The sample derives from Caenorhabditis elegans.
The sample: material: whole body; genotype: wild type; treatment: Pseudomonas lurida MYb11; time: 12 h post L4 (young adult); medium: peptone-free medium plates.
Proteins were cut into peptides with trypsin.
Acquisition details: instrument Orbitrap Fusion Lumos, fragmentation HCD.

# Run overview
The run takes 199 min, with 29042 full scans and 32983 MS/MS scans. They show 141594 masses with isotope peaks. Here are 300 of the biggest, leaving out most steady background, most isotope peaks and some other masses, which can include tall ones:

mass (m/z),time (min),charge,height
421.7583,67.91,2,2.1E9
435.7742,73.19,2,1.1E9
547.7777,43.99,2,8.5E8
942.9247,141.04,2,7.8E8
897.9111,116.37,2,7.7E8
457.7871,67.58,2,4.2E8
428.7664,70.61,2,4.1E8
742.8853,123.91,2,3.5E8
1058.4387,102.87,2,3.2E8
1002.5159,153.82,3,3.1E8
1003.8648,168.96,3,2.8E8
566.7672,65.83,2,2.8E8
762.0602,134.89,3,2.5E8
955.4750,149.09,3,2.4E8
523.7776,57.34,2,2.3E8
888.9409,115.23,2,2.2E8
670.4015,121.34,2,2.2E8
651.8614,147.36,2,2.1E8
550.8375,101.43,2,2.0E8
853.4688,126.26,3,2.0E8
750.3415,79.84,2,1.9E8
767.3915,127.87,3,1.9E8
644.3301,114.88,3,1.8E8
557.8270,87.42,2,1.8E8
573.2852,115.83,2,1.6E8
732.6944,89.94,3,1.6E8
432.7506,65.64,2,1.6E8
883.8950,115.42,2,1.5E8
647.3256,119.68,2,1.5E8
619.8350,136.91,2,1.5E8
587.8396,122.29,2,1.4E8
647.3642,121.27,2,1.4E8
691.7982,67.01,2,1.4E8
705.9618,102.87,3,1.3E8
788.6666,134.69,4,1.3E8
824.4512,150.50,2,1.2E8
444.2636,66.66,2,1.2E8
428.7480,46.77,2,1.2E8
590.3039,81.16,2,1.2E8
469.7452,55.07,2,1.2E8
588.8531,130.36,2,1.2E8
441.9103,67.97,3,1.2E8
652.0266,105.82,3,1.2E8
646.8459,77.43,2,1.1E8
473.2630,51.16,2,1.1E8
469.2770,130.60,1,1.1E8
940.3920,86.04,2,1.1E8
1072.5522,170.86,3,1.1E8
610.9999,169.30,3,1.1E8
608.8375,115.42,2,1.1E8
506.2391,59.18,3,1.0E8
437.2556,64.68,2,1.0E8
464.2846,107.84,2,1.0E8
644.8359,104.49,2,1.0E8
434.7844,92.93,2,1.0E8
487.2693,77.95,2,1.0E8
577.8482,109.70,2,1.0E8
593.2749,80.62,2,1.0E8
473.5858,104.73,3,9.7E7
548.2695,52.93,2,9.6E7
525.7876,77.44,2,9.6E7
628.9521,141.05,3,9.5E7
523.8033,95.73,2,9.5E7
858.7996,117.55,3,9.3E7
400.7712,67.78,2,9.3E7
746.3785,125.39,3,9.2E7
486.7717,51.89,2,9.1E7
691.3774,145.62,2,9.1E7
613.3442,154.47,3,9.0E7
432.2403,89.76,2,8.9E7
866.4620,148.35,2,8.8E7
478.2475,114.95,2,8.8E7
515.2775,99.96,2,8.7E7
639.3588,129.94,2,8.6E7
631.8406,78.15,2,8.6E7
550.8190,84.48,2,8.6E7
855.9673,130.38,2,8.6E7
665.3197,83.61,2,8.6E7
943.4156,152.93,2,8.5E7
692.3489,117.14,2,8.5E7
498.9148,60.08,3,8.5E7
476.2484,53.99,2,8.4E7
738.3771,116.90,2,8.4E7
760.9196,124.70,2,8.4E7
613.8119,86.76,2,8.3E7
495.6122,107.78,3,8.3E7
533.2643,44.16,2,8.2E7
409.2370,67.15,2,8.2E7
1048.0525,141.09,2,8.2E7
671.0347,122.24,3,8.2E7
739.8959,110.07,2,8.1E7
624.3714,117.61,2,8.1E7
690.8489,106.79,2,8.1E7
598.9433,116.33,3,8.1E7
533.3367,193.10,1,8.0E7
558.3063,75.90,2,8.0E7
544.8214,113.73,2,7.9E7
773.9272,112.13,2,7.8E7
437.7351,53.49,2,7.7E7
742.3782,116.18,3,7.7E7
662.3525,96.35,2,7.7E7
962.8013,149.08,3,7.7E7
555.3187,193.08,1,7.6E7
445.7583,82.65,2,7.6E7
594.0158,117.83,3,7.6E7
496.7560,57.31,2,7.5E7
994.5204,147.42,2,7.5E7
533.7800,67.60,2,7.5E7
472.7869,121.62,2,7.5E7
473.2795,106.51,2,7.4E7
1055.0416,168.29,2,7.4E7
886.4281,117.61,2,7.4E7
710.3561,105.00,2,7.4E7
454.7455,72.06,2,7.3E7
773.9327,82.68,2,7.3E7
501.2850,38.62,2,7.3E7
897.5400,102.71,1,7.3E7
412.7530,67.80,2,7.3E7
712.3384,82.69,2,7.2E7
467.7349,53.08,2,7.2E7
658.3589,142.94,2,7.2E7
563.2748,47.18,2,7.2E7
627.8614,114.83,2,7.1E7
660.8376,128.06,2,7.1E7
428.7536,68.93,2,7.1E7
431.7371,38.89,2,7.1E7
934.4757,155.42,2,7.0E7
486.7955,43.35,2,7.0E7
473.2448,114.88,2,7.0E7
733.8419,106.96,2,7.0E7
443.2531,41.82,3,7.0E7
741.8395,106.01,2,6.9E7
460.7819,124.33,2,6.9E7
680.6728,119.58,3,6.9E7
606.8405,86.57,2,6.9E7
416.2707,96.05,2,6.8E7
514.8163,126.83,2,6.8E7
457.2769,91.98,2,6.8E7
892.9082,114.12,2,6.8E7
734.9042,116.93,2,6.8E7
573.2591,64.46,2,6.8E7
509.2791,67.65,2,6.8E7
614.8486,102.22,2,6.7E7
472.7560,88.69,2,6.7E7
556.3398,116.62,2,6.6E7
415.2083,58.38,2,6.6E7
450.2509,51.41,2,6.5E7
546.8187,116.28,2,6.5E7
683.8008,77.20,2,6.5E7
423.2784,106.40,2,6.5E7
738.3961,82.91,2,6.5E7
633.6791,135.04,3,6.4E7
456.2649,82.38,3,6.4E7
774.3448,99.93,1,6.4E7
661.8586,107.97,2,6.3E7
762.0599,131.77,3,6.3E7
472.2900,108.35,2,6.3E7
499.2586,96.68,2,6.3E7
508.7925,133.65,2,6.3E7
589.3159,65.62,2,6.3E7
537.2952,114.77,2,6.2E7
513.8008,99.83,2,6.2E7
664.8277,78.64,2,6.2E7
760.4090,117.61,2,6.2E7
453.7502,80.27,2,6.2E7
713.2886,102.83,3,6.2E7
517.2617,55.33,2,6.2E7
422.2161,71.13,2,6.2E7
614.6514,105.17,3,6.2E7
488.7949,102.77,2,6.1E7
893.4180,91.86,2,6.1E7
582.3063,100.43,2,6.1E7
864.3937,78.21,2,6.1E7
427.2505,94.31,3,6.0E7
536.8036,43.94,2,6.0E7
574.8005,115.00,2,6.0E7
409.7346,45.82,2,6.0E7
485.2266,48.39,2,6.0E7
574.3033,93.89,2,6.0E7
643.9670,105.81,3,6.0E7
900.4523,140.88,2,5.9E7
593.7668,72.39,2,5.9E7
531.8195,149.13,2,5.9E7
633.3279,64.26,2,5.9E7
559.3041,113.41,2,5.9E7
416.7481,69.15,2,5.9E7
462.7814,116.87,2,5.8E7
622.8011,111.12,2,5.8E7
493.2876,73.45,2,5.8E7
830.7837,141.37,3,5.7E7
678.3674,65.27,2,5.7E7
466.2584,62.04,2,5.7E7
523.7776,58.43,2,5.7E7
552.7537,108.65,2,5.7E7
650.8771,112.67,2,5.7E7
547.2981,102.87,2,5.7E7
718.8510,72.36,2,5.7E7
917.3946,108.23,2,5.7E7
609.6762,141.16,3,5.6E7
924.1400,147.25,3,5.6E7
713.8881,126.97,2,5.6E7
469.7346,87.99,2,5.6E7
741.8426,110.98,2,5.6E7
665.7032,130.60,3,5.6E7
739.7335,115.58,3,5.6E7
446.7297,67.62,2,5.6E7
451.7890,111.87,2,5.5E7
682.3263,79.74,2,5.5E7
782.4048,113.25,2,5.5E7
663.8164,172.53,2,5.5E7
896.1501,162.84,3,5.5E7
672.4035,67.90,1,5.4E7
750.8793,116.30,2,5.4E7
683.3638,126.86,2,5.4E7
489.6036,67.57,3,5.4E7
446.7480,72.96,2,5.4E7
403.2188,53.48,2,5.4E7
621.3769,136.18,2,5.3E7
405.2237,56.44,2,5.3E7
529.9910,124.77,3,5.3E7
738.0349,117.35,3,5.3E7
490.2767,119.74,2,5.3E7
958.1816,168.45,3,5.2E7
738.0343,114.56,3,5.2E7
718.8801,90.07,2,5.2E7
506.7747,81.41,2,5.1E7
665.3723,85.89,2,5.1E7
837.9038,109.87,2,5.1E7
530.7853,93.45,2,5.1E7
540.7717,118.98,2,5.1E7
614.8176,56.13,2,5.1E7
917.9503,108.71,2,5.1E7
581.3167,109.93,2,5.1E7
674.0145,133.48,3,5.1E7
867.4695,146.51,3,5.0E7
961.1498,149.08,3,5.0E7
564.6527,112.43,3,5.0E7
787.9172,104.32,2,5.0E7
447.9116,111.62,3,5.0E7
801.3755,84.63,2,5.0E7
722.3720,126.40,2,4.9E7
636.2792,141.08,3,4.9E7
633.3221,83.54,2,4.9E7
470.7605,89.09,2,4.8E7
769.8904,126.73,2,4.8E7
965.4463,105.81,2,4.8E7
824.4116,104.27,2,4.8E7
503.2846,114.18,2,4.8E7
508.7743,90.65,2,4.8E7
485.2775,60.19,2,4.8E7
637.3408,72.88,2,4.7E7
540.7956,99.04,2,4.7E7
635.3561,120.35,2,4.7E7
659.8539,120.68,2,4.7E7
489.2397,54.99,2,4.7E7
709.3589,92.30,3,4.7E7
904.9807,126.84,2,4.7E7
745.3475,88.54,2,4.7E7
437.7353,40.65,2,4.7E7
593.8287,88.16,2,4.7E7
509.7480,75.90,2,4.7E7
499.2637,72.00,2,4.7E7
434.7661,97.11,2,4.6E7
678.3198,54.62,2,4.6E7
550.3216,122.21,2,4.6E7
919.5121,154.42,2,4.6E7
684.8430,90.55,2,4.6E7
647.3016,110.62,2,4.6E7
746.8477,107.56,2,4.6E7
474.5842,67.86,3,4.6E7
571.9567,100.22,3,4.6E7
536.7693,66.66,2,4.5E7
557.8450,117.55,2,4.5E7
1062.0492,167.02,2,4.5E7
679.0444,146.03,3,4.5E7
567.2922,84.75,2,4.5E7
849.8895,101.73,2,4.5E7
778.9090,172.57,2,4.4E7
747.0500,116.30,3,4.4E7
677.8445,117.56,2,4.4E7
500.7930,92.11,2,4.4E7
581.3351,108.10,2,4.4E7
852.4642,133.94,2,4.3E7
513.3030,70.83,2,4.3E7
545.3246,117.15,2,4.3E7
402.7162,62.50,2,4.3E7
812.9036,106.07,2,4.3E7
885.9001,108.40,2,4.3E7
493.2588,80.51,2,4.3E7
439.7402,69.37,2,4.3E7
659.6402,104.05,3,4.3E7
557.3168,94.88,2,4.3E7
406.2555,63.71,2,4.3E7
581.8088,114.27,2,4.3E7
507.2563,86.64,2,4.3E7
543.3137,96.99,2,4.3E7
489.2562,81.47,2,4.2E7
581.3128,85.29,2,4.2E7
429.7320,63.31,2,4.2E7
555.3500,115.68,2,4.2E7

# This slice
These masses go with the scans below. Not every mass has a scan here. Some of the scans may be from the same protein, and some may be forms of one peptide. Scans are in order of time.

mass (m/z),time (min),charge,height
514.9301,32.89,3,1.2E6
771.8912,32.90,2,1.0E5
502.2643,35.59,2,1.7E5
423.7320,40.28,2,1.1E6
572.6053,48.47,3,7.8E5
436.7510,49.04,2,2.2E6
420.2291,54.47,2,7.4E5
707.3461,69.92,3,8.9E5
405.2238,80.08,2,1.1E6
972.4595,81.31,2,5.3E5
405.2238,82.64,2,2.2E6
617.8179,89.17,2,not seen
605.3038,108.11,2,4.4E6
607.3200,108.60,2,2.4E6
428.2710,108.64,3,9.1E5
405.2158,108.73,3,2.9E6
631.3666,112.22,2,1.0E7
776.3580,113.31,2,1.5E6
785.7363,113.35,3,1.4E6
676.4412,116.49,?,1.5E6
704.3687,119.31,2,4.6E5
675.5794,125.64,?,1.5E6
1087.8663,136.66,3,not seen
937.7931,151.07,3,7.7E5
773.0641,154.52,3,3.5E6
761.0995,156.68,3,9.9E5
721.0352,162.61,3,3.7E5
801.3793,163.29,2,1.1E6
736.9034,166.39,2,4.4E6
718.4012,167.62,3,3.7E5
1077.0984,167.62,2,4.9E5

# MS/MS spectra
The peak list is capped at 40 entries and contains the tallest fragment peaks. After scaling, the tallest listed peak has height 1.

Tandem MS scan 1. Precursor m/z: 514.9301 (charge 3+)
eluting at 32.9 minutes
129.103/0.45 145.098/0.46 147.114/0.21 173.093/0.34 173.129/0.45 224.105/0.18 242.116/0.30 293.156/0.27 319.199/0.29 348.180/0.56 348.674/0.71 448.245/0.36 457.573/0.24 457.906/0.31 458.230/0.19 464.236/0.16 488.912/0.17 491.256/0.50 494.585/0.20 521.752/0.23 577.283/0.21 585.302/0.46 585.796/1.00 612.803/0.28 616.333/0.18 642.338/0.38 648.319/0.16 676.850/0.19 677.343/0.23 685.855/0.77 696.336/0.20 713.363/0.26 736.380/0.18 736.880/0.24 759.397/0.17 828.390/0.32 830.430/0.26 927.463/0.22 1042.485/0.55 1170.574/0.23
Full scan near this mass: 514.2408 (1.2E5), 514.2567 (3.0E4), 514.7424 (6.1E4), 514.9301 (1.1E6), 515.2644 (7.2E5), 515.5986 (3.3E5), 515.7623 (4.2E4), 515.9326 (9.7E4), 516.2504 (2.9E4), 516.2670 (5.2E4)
Peak assignments: {"y1 +K": 147.114, "y3 +AT": 319.199, "y4 +E": 448.245, "y5 +H": 585.302, "y5^2": 293.156, "y6 +Q": 713.363, "y7 +D": 828.390, "y8 +V": 927.463, "y8^2": 464.236, "y9 +D": 1042.485, "y9^2": 521.752, "y10 +K": 1170.574, "y10^2": 585.796, "y11^2 +I": 642.338, "y12^2 +S": 685.855, "y12^3": 457.573, "y13^2 +T": 736.380, "y13^3": 491.256, "b2 +AT": 173.093, "b6": 616.333, "b8 +VD": 830.430, "b11^2 +QHE": 612.803, "b12^2 +A": 648.319, "y1-H2O": 129.103, "y6-NH3": 696.336, "y6-H2O^2": 348.180, "y6-NH3^2": 348.674, "y10-NH3^2": 577.283, "y12-H2O^2": 676.850, "y12-NH3^2": 677.343, "b3-H2O": 242.116, "a2": 145.098, "int KDVD": 458.230, "y12^3+i": 457.906, "y13^2+i": 736.880}
Best hit: ATSIKDVDQHEATK
Reliability: 99%
Protein: Small ribosomal subunit protein eS19 (rps-19, O18650)

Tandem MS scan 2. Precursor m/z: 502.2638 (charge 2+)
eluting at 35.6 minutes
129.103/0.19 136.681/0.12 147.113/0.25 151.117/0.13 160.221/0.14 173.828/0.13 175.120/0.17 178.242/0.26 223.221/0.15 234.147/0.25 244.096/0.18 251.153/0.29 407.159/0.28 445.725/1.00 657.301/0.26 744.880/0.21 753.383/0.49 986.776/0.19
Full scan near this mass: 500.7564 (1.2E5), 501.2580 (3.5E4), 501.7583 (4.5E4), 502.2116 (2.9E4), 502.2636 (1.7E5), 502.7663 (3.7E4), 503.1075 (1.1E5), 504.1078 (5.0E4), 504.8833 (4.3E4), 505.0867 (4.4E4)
Peak assignments: {"y1 +K": 147.113, "y2 +S": 234.147, "y6": 753.383, "y7^2 +H": 445.725, "b2 +IH": 251.153, "b5 +DQY": 657.301, "y1-H2O": 129.103, "int DQ": 244.096, "int DQY": 407.159}
Best hit: IHDQYISK
Reliability: 99%
Protein: Succinate-semialdehyde dehydrogenase, mitochondrial (alh-7, O02266)

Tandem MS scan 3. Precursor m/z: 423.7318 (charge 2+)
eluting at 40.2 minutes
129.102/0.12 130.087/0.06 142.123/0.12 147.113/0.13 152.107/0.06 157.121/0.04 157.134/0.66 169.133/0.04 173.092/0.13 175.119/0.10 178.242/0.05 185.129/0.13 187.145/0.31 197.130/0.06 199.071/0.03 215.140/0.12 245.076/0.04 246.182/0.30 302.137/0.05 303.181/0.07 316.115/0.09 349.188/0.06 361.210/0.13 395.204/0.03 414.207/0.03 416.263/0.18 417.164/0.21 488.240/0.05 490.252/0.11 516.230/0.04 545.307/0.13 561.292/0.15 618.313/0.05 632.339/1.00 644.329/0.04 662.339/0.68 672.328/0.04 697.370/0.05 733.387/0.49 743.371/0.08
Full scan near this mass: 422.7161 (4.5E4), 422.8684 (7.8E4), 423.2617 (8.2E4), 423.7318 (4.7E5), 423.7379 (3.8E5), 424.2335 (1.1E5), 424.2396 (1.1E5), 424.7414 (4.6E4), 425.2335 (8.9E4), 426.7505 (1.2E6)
Peak assignments: {"y1 +K": 147.113, "y2 +V": 246.182, "y3 +D": 361.210, "y4 +E": 490.252, "y5 +A": 561.292, "y6 +T": 662.339, "b2 +AI": 185.129, "y1-H2O": 129.102, "y1-NH3": 130.087, "y6-H2O": 644.329, "a2": 157.134, "int TAE": 302.137, "int AED": 316.115, "int TAED": 417.164}
Best hit: AITAEDVK
Reliability: 99%
Protein: ATP-dependent 6-phosphofructokinase 1 (pfk-1.1, Q9TZL8)
Likely also present: LTSELQR (2+), giving y1 175.119, b2 215.140, y2 303.181, y3 416.263, y4 545.307, y5 632.339, y6 733.387

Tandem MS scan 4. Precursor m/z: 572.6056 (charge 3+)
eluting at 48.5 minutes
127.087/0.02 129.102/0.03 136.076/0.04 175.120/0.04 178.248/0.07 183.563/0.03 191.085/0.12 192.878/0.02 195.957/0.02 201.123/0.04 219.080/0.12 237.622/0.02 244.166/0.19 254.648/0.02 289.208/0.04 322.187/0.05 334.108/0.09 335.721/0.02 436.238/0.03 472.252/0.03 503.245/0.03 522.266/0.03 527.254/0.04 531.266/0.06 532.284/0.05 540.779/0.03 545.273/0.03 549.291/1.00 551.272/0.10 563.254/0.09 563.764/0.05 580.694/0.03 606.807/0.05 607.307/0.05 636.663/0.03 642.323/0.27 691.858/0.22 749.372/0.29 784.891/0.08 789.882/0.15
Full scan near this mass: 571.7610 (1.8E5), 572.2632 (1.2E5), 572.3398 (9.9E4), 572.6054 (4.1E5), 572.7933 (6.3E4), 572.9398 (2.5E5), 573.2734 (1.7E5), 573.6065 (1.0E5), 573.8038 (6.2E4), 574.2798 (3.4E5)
Peak assignments: {"y1 +R": 175.120, "y5^2": 322.187, "y7^2 +VE": 436.238, "y9^2 +PE": 549.291, "y10^2 +D": 606.807, "y11^2 +A": 642.323, "y12^2 +V": 691.858, "y13^2 +D": 749.372, "y14^2 +A": 784.891, "b2 +M(ox)A": 219.080, "b3 +D": 334.108, "y9-NH3^2": 540.779, "a2": 191.085, "precursor-CH4SO^3": 551.272, "int VESR": 472.252, "y10^2+i": 607.307}
Best hit: M(ox)ADVADPEVESRPQR
Reliability: 99%
Protein: DeHydrogenases, Short chain (C30G12.2, Q09486)

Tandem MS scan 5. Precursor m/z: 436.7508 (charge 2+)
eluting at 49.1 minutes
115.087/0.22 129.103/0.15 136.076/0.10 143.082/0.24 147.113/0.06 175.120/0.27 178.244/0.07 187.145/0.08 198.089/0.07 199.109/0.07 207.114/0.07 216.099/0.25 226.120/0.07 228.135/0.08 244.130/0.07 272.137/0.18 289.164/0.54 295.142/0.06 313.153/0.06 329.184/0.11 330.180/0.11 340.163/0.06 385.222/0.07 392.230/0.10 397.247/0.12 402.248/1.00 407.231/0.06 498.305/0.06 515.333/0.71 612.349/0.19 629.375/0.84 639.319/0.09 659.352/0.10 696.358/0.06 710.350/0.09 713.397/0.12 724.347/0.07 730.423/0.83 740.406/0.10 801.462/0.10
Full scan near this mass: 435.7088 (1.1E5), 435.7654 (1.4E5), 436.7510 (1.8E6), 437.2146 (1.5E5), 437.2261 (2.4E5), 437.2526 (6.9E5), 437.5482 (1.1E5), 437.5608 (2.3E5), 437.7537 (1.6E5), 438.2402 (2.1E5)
Peak assignments: {"y1 +R": 175.120, "y2 +N": 289.164, "y3 +I": 402.248, "y4 +L": 515.333, "y5 +N": 629.375, "y6 +T": 730.423, "y7 +A": 801.462, "b2 +AA": 143.082, "b3 +T": 244.130, "y2-NH3": 272.137, "y3-NH3": 385.222, "y4-NH3": 498.305, "y5-NH3": 612.349, "y6-NH3": 713.397, "y7-H2O^2": 392.230, "b3-H2O": 226.120, "b4-H2O": 340.163, "a2": 115.087, "int TN-H2O": 198.089, "int TN": 216.099, "int NL": 228.135, "int TNL": 329.184}
Best hit: AATNLINR
Reliability: 99%
Protein: ATP-dependent 6-phosphofructokinase 1 (pfk-1.1, Q9TZL8)

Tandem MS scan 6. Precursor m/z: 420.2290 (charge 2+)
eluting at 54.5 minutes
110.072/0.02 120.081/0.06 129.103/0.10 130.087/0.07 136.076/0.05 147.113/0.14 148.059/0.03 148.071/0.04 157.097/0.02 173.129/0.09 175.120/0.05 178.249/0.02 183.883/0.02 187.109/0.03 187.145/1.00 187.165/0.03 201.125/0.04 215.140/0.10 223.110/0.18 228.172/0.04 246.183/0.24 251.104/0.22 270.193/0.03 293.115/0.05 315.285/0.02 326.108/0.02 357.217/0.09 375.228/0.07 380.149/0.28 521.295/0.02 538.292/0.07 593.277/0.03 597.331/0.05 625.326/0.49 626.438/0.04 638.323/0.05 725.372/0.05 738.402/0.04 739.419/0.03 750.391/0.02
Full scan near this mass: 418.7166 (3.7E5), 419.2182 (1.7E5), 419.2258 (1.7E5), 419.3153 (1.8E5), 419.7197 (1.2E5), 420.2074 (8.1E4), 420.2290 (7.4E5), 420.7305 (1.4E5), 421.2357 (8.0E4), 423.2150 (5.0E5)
Peak assignments: {"y1 +K": 147.113, "y2 +V": 246.183, "y3 +E": 375.228, "y4 +Y": 538.292, "y5 +S": 625.326, "y6 +L": 738.402, "b2 +TL": 215.140, "y1-H2O": 129.103, "y1-NH3": 130.087, "y2-H2O": 228.172, "y3-H2O": 357.217, "a2": 187.145, "int LS-CO": 173.129, "int LS": 201.125, "int SY-CO": 223.110, "int SY": 251.104, "int YE": 293.115, "int SYE": 380.149, "imm Y": 136.076}
Best hit: TLSYEVK
Reliability: 99%
Protein: Prion-like-(Q/N-rich)-domain-bearing protein (pqn-27, O02238)

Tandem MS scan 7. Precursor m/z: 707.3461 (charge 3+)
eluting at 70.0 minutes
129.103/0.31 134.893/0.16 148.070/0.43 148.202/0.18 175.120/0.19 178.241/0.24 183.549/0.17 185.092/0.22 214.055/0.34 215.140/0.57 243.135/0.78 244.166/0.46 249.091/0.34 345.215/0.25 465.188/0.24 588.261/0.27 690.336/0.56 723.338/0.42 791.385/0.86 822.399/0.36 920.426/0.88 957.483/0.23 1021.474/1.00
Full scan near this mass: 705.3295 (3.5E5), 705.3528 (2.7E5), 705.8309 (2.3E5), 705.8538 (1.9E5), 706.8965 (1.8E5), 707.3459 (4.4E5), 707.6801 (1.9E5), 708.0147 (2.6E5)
Peak assignments: {"y2 +PK": 244.166, "y3 +T": 345.215, "y6 +DET": 690.336, "y7 +T": 791.385, "y8 +E": 920.426, "y9 +T": 1021.474, "b2 +LE": 243.135, "b9": 957.483, "y1-H2O": 129.103, "a2": 215.140}
Best hit: LEIEKDTAGAATETDETTPK
Reliability: 90%
Protein: Prion-like-(Q/N-rich)-domain-bearing protein (pqn-27, O02238)

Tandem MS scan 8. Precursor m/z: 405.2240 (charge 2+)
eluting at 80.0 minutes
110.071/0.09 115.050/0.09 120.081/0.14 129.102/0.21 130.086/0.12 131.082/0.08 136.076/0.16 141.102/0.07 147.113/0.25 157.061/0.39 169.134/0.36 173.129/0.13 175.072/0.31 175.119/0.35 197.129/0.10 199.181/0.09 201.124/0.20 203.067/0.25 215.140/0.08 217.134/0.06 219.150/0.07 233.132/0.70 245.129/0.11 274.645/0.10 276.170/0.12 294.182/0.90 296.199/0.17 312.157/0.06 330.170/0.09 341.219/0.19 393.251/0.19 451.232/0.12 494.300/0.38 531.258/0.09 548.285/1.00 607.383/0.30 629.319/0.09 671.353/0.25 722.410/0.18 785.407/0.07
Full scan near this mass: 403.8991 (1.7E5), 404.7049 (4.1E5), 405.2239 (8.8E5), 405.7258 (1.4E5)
Peak assignments: {"y1 +K": 147.113, "y2 +F": 294.182, "y3 +V": 393.251, "y4 +T": 494.300, "y5 +L": 607.383, "y6 +D": 722.410, "b2 +SD": 203.067, "y1-H2O": 129.102, "y1-NH3": 130.086, "y2-H2O": 276.170, "a2": 175.072, "int DLT-H2O": 312.157, "int DLT": 330.170, "imm F": 120.081}
Best hit: SDLTVFK
Reliability: 99%
Protein: Glucose-6-phosphate 1-dehydrogenase (gspd-1, Q27464)

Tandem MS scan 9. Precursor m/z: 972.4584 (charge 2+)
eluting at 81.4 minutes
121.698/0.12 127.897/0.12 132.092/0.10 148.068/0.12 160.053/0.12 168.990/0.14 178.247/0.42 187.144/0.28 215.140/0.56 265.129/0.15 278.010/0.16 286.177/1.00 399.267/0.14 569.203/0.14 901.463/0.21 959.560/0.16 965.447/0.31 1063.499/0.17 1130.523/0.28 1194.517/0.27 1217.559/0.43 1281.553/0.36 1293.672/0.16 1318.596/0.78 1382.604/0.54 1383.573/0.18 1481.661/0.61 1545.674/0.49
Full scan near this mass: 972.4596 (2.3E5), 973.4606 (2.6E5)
Peak assignments: {"y9": 965.447, "y12 +GGD": 1194.517, "y13 +S": 1281.553, "y14 +T": 1382.604, "y15 +Y": 1545.674, "b2 +TL": 215.140, "b3 +A": 286.177, "b4 +I": 399.267, "y12-CH4SO": 1130.523, "y13-CH4SO": 1217.559, "y14-CH4SO": 1318.596, "y15-CH4SO": 1481.661, "a2": 187.144}
Best hit: TLAIYTSGGDSQGM(ox)NSAVR
Reliability: 90%
Protein: ATP-dependent 6-phosphofructokinase 1 (pfk-1.1, Q9TZL8)

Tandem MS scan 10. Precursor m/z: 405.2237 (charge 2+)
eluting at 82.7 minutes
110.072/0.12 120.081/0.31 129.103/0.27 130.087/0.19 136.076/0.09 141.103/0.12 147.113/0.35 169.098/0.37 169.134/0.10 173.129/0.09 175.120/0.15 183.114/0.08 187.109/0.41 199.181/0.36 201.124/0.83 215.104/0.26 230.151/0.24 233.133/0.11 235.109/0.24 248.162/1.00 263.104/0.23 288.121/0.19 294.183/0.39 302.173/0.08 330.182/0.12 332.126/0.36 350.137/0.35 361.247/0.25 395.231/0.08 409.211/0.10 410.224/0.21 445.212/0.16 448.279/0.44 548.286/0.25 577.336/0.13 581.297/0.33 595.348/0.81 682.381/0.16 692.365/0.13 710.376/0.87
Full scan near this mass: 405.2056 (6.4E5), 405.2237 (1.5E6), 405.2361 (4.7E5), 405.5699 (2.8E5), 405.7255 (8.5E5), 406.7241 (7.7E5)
Peak assignments: {"y1 +K": 147.113, "y2 +T": 248.162, "y3 +L": 361.247, "y4 +S": 448.279, "y5 +F": 595.348, "y6 +D": 710.376, "b2 +VD": 215.104, "y1-H2O": 129.103, "y1-NH3": 130.087, "y2-H2O": 230.151, "y5-H2O": 577.336, "y6-H2O": 692.365, "a2": 187.109, "int SL-CO": 173.129, "int SL-H2O": 183.114, "int SL": 201.124, "int FS": 235.109, "int DF": 263.104, "int SLT": 302.173, "int DFS-H2O": 332.126, "int DFS": 350.137, "imm F": 120.081}
Best hit: VDFSLTK
Reliability: 99%
Protein: RRM domain-containing protein (rsp-8, Q9XTZ2)

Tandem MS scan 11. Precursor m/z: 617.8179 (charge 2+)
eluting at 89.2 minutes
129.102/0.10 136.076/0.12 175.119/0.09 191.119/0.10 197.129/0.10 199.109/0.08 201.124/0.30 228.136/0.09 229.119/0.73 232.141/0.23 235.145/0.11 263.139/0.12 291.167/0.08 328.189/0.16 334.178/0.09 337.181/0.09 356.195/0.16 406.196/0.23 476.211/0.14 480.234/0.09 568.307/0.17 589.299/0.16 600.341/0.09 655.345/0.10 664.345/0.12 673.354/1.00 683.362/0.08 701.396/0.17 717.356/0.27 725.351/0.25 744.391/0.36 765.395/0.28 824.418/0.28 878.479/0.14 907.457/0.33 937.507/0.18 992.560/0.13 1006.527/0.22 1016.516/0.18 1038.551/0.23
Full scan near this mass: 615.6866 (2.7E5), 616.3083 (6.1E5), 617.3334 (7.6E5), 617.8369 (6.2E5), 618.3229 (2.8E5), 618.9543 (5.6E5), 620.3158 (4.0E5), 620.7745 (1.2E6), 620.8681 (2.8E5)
Peak assignments: {"y3 +GSK": 291.167, "y4 +N(deam)": 406.196, "y7 +PGL": 673.354, "y7^2": 337.181, "y8 +A": 744.391, "y9 +Y": 907.457, "y10 +V": 1006.527, "b2 +VE": 229.119, "b3 +V": 328.189, "y1-H2O": 129.102, "y7-H2O": 655.345, "a2": 201.124, "int VY-CO": 235.145, "int VY": 263.139, "int VYA": 334.178, "imm Y": 136.076}
Best hit: VEVYAPGLN(deam)GSK
Reliability: 99%
Protein: GM2 Activator Protein family member (gmap-1, G5ECE7)

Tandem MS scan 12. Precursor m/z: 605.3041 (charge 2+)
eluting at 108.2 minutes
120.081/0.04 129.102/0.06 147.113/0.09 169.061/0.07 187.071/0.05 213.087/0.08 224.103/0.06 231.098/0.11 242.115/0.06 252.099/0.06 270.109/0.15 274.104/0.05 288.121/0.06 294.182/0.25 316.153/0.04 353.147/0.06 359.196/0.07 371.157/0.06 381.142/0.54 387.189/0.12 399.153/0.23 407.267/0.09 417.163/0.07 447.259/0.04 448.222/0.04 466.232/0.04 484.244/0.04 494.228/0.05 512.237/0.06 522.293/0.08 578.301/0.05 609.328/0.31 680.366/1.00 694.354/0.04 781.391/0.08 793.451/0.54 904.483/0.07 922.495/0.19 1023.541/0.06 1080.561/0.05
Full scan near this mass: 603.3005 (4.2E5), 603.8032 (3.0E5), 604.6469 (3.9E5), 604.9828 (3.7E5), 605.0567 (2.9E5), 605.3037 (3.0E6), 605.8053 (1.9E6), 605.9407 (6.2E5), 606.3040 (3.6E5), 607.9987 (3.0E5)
Peak assignments: {"y1 +K": 147.113, "y2 +F": 294.182, "y3 +I": 407.267, "y4 +D": 522.293, "y5 +S": 609.328, "y6 +A": 680.366, "y7 +I": 793.451, "y8 +E": 922.495, "y9 +T": 1023.541, "y10 +G": 1080.561, "b2 +EG": 187.071, "b3 +T": 288.121, "b4 +E": 417.163, "y1-H2O": 129.102, "y8-H2O": 904.483, "b2-H2O": 169.061, "b3-H2O": 270.109, "b4-H2O": 399.153, "b5-H2O": 512.237, "int TE-H2O": 213.087, "int TE": 231.098, "int ASD": 274.104, "int SDI": 316.153, "int IASD": 387.189, "imm F": 120.081}
Best hit: EGTEIASDIFK
Reliability: 99%
Protein: ATP-dependent 6-phosphofructokinase 1 (pfk-1.1, Q9TZL8)

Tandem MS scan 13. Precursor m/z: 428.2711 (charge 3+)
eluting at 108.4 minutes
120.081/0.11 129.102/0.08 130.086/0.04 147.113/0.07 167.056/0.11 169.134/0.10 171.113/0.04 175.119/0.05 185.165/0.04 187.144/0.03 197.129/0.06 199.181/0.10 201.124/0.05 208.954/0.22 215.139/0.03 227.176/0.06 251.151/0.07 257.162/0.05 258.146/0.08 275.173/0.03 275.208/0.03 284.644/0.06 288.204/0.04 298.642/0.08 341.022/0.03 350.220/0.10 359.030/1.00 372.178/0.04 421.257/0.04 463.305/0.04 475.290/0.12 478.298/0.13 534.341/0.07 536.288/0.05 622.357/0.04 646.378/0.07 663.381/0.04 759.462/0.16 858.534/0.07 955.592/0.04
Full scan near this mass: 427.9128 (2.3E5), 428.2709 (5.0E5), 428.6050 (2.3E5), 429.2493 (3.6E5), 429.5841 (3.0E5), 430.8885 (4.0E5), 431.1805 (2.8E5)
Peak assignments: {"y1 +K": 147.113, "y2 +K": 275.208, "y5 +EEL": 646.378, "y6 +L": 759.462, "y7 +V": 858.534, "y8 +P": 955.592, "y8^2": 478.298, "b2 +IL": 227.176, "y1-H2O": 129.102, "y1-NH3": 130.086, "y7-NH3^2": 421.257, "a2": 199.181, "int LEE": 372.178}
Best hit: ILTPVLEELKK
Reliability: 99%
Protein: Glucose-6-phosphate 1-dehydrogenase (gspd-1, Q27464)
Likely also present: VIHLAEFSLQK (3+), giving y2 275.173, b3 350.220, b4 463.305, y4 475.290, b5 534.341, y5 622.357, b6 663.381

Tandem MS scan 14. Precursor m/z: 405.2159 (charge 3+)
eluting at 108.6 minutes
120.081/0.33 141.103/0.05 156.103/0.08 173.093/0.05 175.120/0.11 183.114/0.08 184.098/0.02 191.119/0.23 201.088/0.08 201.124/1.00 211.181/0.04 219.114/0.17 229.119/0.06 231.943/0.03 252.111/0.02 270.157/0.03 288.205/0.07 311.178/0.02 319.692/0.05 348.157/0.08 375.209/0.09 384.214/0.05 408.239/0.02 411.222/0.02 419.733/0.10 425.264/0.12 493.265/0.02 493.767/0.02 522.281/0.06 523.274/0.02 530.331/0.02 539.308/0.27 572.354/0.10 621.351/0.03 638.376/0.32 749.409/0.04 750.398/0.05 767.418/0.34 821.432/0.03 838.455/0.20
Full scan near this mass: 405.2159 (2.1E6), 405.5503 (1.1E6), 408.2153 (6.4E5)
Peak assignments: {"y1 +R": 175.120, "y2 +I": 288.205, "y3 +H": 425.264, "y4 +N": 539.308, "y4^2": 270.157, "y5 +V": 638.376, "y5^2": 319.692, "y6 +E": 767.418, "y6^2": 384.214, "y7 +A": 838.455, "y7^2": 419.733, "y8^2 +F": 493.265, "b2 +DI": 229.119, "y3-NH3": 408.239, "y4-NH3": 522.281, "y5-NH3": 621.351, "y5-NH3^2": 311.178, "y6-H2O": 749.409, "y6-NH3": 750.398, "y6-H2O^2": 375.209, "y7-NH3": 821.432, "y7-NH3^2": 411.222, "a2": 201.124, "int AE-CO": 173.093, "int FA-CO": 191.119, "int AE": 201.088, "int FA": 219.114, "int NH": 252.111, "int FAE": 348.157, "imm F": 120.081, "y8^2+i": 493.767}
Best hit: DIFAEVNHIR
Reliability: 99%
Protein: Nematode cuticle collagen N-terminal domain-containing protein (col-133, Q9XUE9)

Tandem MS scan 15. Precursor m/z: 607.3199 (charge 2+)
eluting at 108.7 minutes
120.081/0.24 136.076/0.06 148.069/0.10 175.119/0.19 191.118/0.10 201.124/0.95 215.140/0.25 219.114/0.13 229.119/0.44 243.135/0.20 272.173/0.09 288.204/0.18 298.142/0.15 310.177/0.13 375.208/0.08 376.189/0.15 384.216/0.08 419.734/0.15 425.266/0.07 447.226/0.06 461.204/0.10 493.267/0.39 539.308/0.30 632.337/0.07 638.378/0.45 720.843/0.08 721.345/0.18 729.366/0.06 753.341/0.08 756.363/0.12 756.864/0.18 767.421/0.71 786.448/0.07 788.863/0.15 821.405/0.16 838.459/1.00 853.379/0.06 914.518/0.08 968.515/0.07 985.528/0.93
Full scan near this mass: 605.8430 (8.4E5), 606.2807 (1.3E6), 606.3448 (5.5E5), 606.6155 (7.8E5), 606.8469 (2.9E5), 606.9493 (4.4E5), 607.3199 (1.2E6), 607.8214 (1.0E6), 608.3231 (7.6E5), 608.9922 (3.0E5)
Same neutral mass as scan 14, in a different charge state and at about the same time. The peaks in common include that scan's y3, y4, y5, y6, y6^2, y7, y7^2 and y8^2.
Peak assignments: {"y1 +R": 175.119, "y2 +I": 288.204, "y3 +H": 425.266, "y4 +N": 539.308, "y5 +V": 638.378, "y6 +E": 767.421, "y6^2": 384.216, "y7 +A": 838.459, "y7^2": 419.734, "y8 +F": 985.528, "y8^2": 493.267, "b2 +DI": 229.119, "b3 +F": 376.189, "b4 +A": 447.226, "y6-H2O^2": 375.208, "a2": 201.124, "int FA-CO": 191.118, "int FA": 219.114, "imm F": 120.081}
Best hit: DIFAEVNHIR
Reliability: 99%
Protein: Nematode cuticle collagen N-terminal domain-containing protein (col-133, Q9XUE9)

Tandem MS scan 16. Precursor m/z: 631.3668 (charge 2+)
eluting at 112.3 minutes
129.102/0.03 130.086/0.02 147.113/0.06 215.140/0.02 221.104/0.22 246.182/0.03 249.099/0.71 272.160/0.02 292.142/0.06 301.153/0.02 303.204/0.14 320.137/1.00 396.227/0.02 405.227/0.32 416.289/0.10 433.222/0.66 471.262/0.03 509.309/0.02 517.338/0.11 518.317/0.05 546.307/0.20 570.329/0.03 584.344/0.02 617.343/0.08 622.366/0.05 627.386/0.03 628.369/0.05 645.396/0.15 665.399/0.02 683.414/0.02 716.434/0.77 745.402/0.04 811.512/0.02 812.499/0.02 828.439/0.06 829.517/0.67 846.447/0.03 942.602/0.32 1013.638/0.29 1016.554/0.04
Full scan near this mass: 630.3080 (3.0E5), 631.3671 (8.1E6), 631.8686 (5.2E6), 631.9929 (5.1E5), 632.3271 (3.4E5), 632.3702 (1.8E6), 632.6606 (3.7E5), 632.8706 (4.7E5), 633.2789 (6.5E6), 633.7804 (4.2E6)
Peak assignments: {"y1 +K": 147.113, "y2 +V": 246.182, "y7": 829.517, "b3 +FRE": 433.222, "b8": 1016.554, "y1-H2O": 129.102, "y1-NH3": 130.086, "y7-H2O": 811.512, "y7-NH3": 812.499, "a3": 405.227, "precursor-H2O^2": 622.366}
Best hit: FRENKIVEVK
Reliability: 80%
Protein: DUF4708 domain-containing protein (C04B4.1, Q17619), if the peptide is right

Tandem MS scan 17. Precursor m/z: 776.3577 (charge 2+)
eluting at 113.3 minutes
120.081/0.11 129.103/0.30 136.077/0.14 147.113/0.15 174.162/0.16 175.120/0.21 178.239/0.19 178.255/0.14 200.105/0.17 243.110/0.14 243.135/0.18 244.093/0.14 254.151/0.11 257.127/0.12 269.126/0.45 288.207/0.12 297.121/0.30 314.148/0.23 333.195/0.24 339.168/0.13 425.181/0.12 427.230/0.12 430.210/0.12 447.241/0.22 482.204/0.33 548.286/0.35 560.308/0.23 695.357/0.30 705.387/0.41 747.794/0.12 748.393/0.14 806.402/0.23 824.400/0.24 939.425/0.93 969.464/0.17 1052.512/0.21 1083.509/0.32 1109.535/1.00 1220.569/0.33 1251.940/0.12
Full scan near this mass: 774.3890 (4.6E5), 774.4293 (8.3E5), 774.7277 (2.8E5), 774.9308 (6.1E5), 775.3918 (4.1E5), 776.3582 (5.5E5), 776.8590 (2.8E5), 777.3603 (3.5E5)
Peak assignments: {"y1 +K": 147.113, "y2 +W": 333.195, "y3 +N": 447.241, "y4 +T": 548.286, "y5 +F": 695.357, "y6 +E": 824.400, "y7 +D": 939.425, "y8 +I": 1052.512, "y9 +G": 1109.535, "b3 +EGG": 244.093, "y1-H2O": 129.103, "y3-NH3": 430.210, "y10-NH3": 1220.569, "b4-H2O": 297.121, "b5-H2O": 425.181, "b6-H2O": 482.204, "int AQ": 200.105, "int GAQ": 257.127, "int GGAQ": 314.148, "imm F": 120.081}
Best hit: EGGAQGIDEFTNWK
Reliability: 99%
Protein: Succinate-semialdehyde dehydrogenase, mitochondrial (alh-7, O02266)

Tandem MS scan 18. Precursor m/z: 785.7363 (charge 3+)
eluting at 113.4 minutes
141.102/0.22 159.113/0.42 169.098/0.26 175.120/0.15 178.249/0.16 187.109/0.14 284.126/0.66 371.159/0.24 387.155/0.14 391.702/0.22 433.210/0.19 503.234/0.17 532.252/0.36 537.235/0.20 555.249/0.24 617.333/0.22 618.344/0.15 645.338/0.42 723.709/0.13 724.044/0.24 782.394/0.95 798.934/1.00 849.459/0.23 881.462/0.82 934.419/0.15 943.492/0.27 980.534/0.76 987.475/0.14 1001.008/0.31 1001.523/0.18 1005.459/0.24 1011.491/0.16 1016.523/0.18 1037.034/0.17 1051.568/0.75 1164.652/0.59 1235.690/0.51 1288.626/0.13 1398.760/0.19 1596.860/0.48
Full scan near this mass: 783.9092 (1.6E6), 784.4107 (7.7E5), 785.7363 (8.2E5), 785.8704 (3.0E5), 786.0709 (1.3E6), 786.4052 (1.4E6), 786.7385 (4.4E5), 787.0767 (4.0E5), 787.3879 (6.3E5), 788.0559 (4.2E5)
Peak assignments: {"y1 +R": 175.120, "y4 +NNE": 532.252, "y5 +I": 645.338, "y6 +H": 782.394, "y6^2": 391.702, "y7 +V": 881.462, "y8 +V": 980.534, "y9 +A": 1051.568, "y10 +L": 1164.652, "y11 +A": 1235.690, "y11^2": 618.344, "y12 +Y": 1398.760, "y14 +PT": 1596.860, "y14^2": 798.934, "y15^2 +T": 849.459, "y17^2 +ST": 943.492, "y18^2 +D": 1001.008, "y20^3 +PA": 723.709, "b2 +SV": 187.109, "b2-H2O": 169.098, "a2": 159.113, "int PAD": 284.126, "int PADS": 371.159, "int PTYA": 433.210, "int PTYALA": 617.333, "y20^3+i": 724.044}
Best hit: SVPADSTTPTYALAVVHINNER
Reliability: 99%
Protein: Glucose-6-phosphate 1-dehydrogenase (gspd-1, Q27464)

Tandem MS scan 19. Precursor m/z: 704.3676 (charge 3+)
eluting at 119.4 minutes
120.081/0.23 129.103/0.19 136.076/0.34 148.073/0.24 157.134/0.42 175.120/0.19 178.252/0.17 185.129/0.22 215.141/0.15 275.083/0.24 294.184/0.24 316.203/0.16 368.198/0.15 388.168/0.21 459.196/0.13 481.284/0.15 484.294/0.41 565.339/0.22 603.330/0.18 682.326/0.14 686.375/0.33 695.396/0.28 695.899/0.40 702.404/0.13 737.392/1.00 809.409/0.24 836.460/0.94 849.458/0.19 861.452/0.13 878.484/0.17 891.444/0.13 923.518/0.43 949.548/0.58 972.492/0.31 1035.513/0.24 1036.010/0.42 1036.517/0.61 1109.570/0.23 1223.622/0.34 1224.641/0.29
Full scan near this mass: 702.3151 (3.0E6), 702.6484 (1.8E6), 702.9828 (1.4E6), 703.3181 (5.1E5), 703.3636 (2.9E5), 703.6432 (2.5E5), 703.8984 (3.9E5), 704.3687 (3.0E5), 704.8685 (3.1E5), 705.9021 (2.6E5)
Peak assignments: no assignments
Best hit: none found

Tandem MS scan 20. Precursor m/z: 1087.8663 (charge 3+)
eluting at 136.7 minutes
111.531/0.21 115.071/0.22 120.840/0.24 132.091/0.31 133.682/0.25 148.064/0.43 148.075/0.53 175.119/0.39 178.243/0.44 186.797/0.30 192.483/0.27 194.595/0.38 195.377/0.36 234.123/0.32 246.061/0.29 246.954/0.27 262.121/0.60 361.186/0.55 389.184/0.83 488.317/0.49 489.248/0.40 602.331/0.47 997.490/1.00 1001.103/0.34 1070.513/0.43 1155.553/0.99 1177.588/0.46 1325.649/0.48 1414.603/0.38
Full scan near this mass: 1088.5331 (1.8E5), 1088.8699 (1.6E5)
Peak assignments: {"y1 +R": 175.119, "y4 +LSL": 488.317, "y9": 997.490, "y11 +SA": 1155.553, "y13 +GL": 1325.649, "b2 +NF": 262.121, "b3 +V": 361.186, "b4 +Q": 489.248, "b5 +I": 602.331, "a2": 234.123}
Best hit: NFVQIFQADKPAQC(cam)STTGLSAGSYSDLSLR
Reliability: 90%
Protein: GM2 Activator Protein family member (gmap-1, G5ECE7)

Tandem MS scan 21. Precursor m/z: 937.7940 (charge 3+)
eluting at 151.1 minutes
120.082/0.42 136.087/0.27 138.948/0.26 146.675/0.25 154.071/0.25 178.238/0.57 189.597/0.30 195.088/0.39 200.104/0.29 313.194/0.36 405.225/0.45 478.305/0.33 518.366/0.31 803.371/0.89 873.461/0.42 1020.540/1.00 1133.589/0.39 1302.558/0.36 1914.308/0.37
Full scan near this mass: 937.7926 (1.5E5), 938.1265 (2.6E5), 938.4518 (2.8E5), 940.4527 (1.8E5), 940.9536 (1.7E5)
Peak assignments: {"y4": 478.305, "y9": 1020.540, "b2 +GH": 195.088, "b4 +PI": 405.225, "b8": 803.371, "imm F": 120.082}
Best hit: GHPIPDDAPSVSNFENLGQDLEFALK picked at isotope +1
Reliability: 60%
Protein: Neprilysin-2 (nep-2, O44857), if the peptide is right

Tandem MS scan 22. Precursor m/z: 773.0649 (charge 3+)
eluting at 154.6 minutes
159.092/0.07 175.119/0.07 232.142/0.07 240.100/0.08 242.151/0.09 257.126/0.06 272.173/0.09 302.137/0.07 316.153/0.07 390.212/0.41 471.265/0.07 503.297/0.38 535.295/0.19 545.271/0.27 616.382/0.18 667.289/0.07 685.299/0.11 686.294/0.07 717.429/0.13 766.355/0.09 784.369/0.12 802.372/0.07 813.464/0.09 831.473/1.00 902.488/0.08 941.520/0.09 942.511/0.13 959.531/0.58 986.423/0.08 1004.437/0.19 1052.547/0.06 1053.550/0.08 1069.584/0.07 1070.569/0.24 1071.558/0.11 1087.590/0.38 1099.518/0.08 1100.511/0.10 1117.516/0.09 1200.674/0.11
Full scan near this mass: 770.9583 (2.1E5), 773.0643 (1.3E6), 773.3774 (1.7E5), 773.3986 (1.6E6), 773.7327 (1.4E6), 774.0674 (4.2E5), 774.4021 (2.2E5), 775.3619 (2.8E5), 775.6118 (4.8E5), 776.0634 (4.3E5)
Peak assignments: {"y1 +R": 175.119, "y4 +GSA": 390.212, "y5 +I": 503.297, "y6 +I": 616.382, "y7 +T": 717.429, "y9 +GG": 831.473, "y10 +Q": 959.531, "y11 +Q": 1087.590, "y12 +I": 1200.674, "b3 +EAT": 302.137, "b7": 802.372, "b9 +SD": 1004.437, "b10 +I": 1117.516, "y9-H2O": 813.464, "y10-H2O": 941.520, "y10-NH3": 942.511, "y10-H2O^2": 471.265, "y11-H2O": 1069.584, "y11-NH3": 1070.569, "y11-H2O^2": 535.295, "b6-H2O": 685.299, "b7-H2O": 784.369, "b9-H2O": 986.423, "b10-H2O": 1099.518, "int IQ": 242.151, "int QQ": 257.126, "int SDI": 316.153, "imm W": 159.092}
Best hit: EATWNTVSDIIQQGGTIIGSAR
Reliability: 99%
Protein: ATP-dependent 6-phosphofructokinase 1 (pfk-1.1, Q9TZL8)

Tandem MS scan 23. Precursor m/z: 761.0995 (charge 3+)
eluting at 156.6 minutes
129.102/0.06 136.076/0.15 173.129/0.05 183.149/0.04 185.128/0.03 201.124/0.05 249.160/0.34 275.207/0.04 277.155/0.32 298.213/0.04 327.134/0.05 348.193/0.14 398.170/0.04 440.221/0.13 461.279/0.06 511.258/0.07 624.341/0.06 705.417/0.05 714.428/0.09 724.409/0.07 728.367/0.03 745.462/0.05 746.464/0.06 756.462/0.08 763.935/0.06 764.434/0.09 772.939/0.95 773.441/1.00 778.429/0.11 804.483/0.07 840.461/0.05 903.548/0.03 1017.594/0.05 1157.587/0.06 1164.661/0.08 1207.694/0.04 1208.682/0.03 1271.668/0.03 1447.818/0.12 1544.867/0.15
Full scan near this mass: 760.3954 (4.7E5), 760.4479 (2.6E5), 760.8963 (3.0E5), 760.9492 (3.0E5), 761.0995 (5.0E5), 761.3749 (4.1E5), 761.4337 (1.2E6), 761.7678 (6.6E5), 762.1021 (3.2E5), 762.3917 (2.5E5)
Peak assignments: {"y2 +KK": 275.207, "y6": 705.417, "y7 +V": 804.483, "y8 +V": 903.548, "y9 +N": 1017.594, "y10 +F": 1164.661, "y13 +PSV": 1447.818, "y13^2": 724.409, "y14 +P": 1544.867, "y14^2": 772.939, "b2 +LY": 277.155, "b3 +Y": 440.221, "b5 +LA": 624.341, "y1-H2O": 129.102, "y14-H2O^2": 763.935, "y14-NH3^2": 764.434, "a2": 249.160, "int LA": 185.128, "int LAL": 298.213, "int YY": 327.134, "int YLA": 348.193, "int YLAL": 461.279, "int YYLA": 511.258, "imm Y": 136.076, "y14^2+i": 773.441}
Best hit: LYYLALPPSVFNVVSTELKK
Reliability: 99%
Protein: Glucose-6-phosphate 1-dehydrogenase (gspd-1, Q27464)

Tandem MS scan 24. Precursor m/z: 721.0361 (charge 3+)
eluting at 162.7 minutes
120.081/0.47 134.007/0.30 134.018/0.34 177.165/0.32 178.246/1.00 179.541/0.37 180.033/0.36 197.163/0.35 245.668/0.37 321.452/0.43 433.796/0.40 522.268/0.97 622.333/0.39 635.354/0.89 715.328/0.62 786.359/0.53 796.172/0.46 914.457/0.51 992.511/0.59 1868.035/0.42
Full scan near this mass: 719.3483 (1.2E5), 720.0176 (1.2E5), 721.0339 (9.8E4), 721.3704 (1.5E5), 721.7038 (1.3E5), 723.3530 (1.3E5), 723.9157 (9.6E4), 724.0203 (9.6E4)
Peak assignments: {"y4": 522.268, "y5 +L": 635.354, "y8 +DEI": 992.511, "b6": 715.328, "imm F": 120.081}
Best hit: IENPNFQNVLDEILYSPR
Reliability: 60%
Protein: Beta-lactamase-related domain-containing protein (lact-4, Q21523), if the peptide is right

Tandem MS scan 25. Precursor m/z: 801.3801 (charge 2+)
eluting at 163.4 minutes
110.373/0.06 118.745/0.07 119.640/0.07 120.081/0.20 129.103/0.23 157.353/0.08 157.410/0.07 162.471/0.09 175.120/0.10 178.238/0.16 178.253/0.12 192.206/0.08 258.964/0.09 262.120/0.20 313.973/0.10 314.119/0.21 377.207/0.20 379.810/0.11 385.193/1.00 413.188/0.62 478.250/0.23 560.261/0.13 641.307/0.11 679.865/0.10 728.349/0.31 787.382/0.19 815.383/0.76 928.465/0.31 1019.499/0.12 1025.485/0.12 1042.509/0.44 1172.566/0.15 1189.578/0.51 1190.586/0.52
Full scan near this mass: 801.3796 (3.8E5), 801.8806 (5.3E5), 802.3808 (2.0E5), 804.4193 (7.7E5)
Peak assignments: {"y3 +TEK": 377.207, "y4 +T": 478.250, "y5 +Y": 641.307, "y6 +S": 728.349, "y7 +S": 815.383, "y8 +L": 928.465, "y9 +N": 1042.509, "y10 +F": 1189.578, "b3 +C(pyrocam)LG": 314.119, "b4 +V": 413.188, "b5 +F": 560.261, "b7 +NL": 787.382, "y1-H2O": 129.103, "y9-NH3": 1025.485, "y10-NH3": 1172.566, "a4": 385.193, "int FN": 262.120, "imm F": 120.081, "y10+i": 1190.586}
Best hit: C(pyrocam)LGVFNLSSYTTEK
Reliability: 70%
Protein: RRM domain-containing protein (rsp-8, Q9XTZ2), if the peptide is right

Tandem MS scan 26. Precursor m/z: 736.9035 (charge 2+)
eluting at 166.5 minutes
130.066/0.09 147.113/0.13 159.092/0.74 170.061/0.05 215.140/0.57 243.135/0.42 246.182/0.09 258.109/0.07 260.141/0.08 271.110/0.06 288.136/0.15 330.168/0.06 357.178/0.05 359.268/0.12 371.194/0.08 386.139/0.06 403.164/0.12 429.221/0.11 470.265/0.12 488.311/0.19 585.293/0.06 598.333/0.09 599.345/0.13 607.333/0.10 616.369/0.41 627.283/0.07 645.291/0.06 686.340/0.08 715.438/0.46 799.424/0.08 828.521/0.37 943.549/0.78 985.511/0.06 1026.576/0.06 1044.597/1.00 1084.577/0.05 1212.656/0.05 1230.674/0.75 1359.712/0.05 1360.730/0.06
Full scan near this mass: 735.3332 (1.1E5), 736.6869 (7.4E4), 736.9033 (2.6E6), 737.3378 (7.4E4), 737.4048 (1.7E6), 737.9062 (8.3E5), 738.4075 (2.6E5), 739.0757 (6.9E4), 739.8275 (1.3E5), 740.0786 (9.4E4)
Peak assignments: {"y1 +K": 147.113, "y2 +V": 246.182, "y3 +L": 359.268, "y4 +E": 488.311, "y5 +Q": 616.369, "y6 +V": 715.438, "y7 +L": 828.521, "y8 +D": 943.549, "y9 +T": 1044.597, "y10 +W": 1230.674, "y11 +E": 1359.712, "b2 +LE": 243.135, "b5 +WTD": 645.291, "b8 +LVQ": 985.511, "y5-NH3": 599.345, "y9-H2O": 1026.576, "y10-H2O": 1212.656, "y10-NH3^2": 607.333, "b5-H2O": 627.283, "a2": 215.140, "int QE": 258.109, "int WT-CO": 260.141, "int WT": 288.136, "int TDL": 330.168, "int VQE": 357.178, "int QEL": 371.194, "int WTD": 403.164, "int LVQE": 470.265, "imm W": 159.092}
Best hit: LEWTDLVQELVK
Reliability: 99%
Protein: ATP-dependent 6-phosphofructokinase 1 (pfk-1.1, Q9TZL8)

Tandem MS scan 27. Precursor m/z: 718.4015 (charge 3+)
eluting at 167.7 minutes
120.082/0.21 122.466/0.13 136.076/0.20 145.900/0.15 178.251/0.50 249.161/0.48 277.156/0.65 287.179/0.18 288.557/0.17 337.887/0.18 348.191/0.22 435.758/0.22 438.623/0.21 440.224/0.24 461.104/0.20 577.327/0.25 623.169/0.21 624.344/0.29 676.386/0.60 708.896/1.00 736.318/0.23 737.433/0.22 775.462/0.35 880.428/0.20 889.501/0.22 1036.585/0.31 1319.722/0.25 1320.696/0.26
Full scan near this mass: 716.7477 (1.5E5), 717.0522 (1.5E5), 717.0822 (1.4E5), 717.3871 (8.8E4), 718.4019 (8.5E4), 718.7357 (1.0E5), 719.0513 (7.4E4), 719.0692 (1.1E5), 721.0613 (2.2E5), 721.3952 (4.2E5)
Compared with scan 23, this peptide measures about 128.09 Da lighter. Recurring here: that scan's b2, b3 and b5. Moved by the same mass: that scan's y6 to 577.327 (y5 here), y7 to 676.386 (y6 here), y8 to 775.462 (y7 here), y9 to 889.501 (y8 here), y10 to 1036.585 (y9 here).
Peak assignments: {"y5": 577.327, "y6 +V": 676.386, "y7 +V": 775.462, "y8 +N": 889.501, "y9 +F": 1036.585, "y12 +PSV": 1319.722, "y13^2 +P": 708.896, "b2 +LY": 277.156, "b3 +Y": 440.224, "b5 +LA": 624.344, "b6 +L": 737.433, "a2": 249.161, "int YLA": 348.191, "imm F": 120.082, "imm Y": 136.076}
Best hit: LYYLALPPSVFNVVSTELK
Reliability: 99%
Protein: Glucose-6-phosphate 1-dehydrogenase (gspd-1, Q27464)

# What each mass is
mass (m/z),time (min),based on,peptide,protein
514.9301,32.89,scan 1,ATSIKDVDQHEATK,rps-19
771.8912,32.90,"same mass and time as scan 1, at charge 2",ATSIKDVDQHEATK,rps-19
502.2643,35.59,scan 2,IHDQYISK,alh-7
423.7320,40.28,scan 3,AITAEDVK,pfk-1.1
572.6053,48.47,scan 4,M(ox)ADVADPEVESRPQR,C30G12.2
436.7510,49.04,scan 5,AATNLINR,pfk-1.1
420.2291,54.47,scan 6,TLSYEVK,pqn-27
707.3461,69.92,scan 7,LEIEKDTAGAATETDETTPK,pqn-27
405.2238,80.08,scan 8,SDLTVFK,gspd-1
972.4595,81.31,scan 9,TLAIYTSGGDSQGM(ox)NSAVR,pfk-1.1
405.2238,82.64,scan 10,VDFSLTK,rsp-8
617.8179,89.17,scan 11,VEVYAPGLN(deam)GSK,gmap-1
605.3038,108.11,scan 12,EGTEIASDIFK,pfk-1.1
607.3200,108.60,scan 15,DIFAEVNHIR,col-133
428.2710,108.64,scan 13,ILTPVLEELKK,gspd-1
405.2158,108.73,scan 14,DIFAEVNHIR,col-133
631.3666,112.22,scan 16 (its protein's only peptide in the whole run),FRENKIVEVK (uncertain),"C04B4.1, if the peptide is right (rests on one peptide)"
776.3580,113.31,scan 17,EGGAQGIDEFTNWK,alh-7
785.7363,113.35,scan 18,SVPADSTTPTYALAVVHINNER,gspd-1
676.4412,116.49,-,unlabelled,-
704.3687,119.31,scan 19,unlabelled,-
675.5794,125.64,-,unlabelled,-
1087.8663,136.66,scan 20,NFVQIFQADKPAQC(cam)STTGLSAGSYSDLSLR,gmap-1
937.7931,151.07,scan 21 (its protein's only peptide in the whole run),GHPIPDDAPSVSNFENLGQDLEFALK picked at isotope +1 (uncertain),"nep-2, if the peptide is right (rests on one peptide)"
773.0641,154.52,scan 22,EATWNTVSDIIQQGGTIIGSAR,pfk-1.1
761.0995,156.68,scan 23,LYYLALPPSVFNVVSTELKK,gspd-1
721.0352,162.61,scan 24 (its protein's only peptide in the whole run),IENPNFQNVLDEILYSPR (uncertain),"lact-4, if the peptide is right (rests on one peptide)"
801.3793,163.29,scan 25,C(pyrocam)LGVFNLSSYTTEK (uncertain),"rsp-8, if the peptide is right"
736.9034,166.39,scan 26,LEWTDLVQELVK,pfk-1.1
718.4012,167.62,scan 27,LYYLALPPSVFNVVSTELK,gspd-1
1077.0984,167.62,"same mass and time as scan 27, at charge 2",LYYLALPPSVFNVVSTELK,gspd-1

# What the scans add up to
- Scans 2 and 17: 2 peptides of Succinate-semialdehyde dehydrogenase, mitochondrial (alh-7, O02266). These scans cover residues 312-319 and 474-487 of its 493 residues.
- Scans 3, 5, 9, 12, 22 and 26: 6 peptides of ATP-dependent 6-phosphofructokinase 1 (pfk-1.1, Q9TZL8). These scans cover residues 34-44, 47-65, 97-118, 131-138, 160-171 and 303-310 of its 814 residues.
- Scans 6 and 7: 2 peptides of Prion-like-(Q/N-rich)-domain-bearing protein (pqn-27, O02238). These scans cover residues 276-282 and 511-530 of its 534 residues.
- Scans 8, 13, 18, 23 and 27: 5 peptides of Glucose-6-phosphate 1-dehydrogenase (gspd-1, Q27464). These scans cover residues 75-81, 142-161, 334-355 and 472-482 of its 522 residues.
- Scans 11 and 20: 2 peptides of GM2 Activator Protein family member (gmap-1, G5ECE7). These scans cover residues 77-88 and 136-165 of its 248 residues.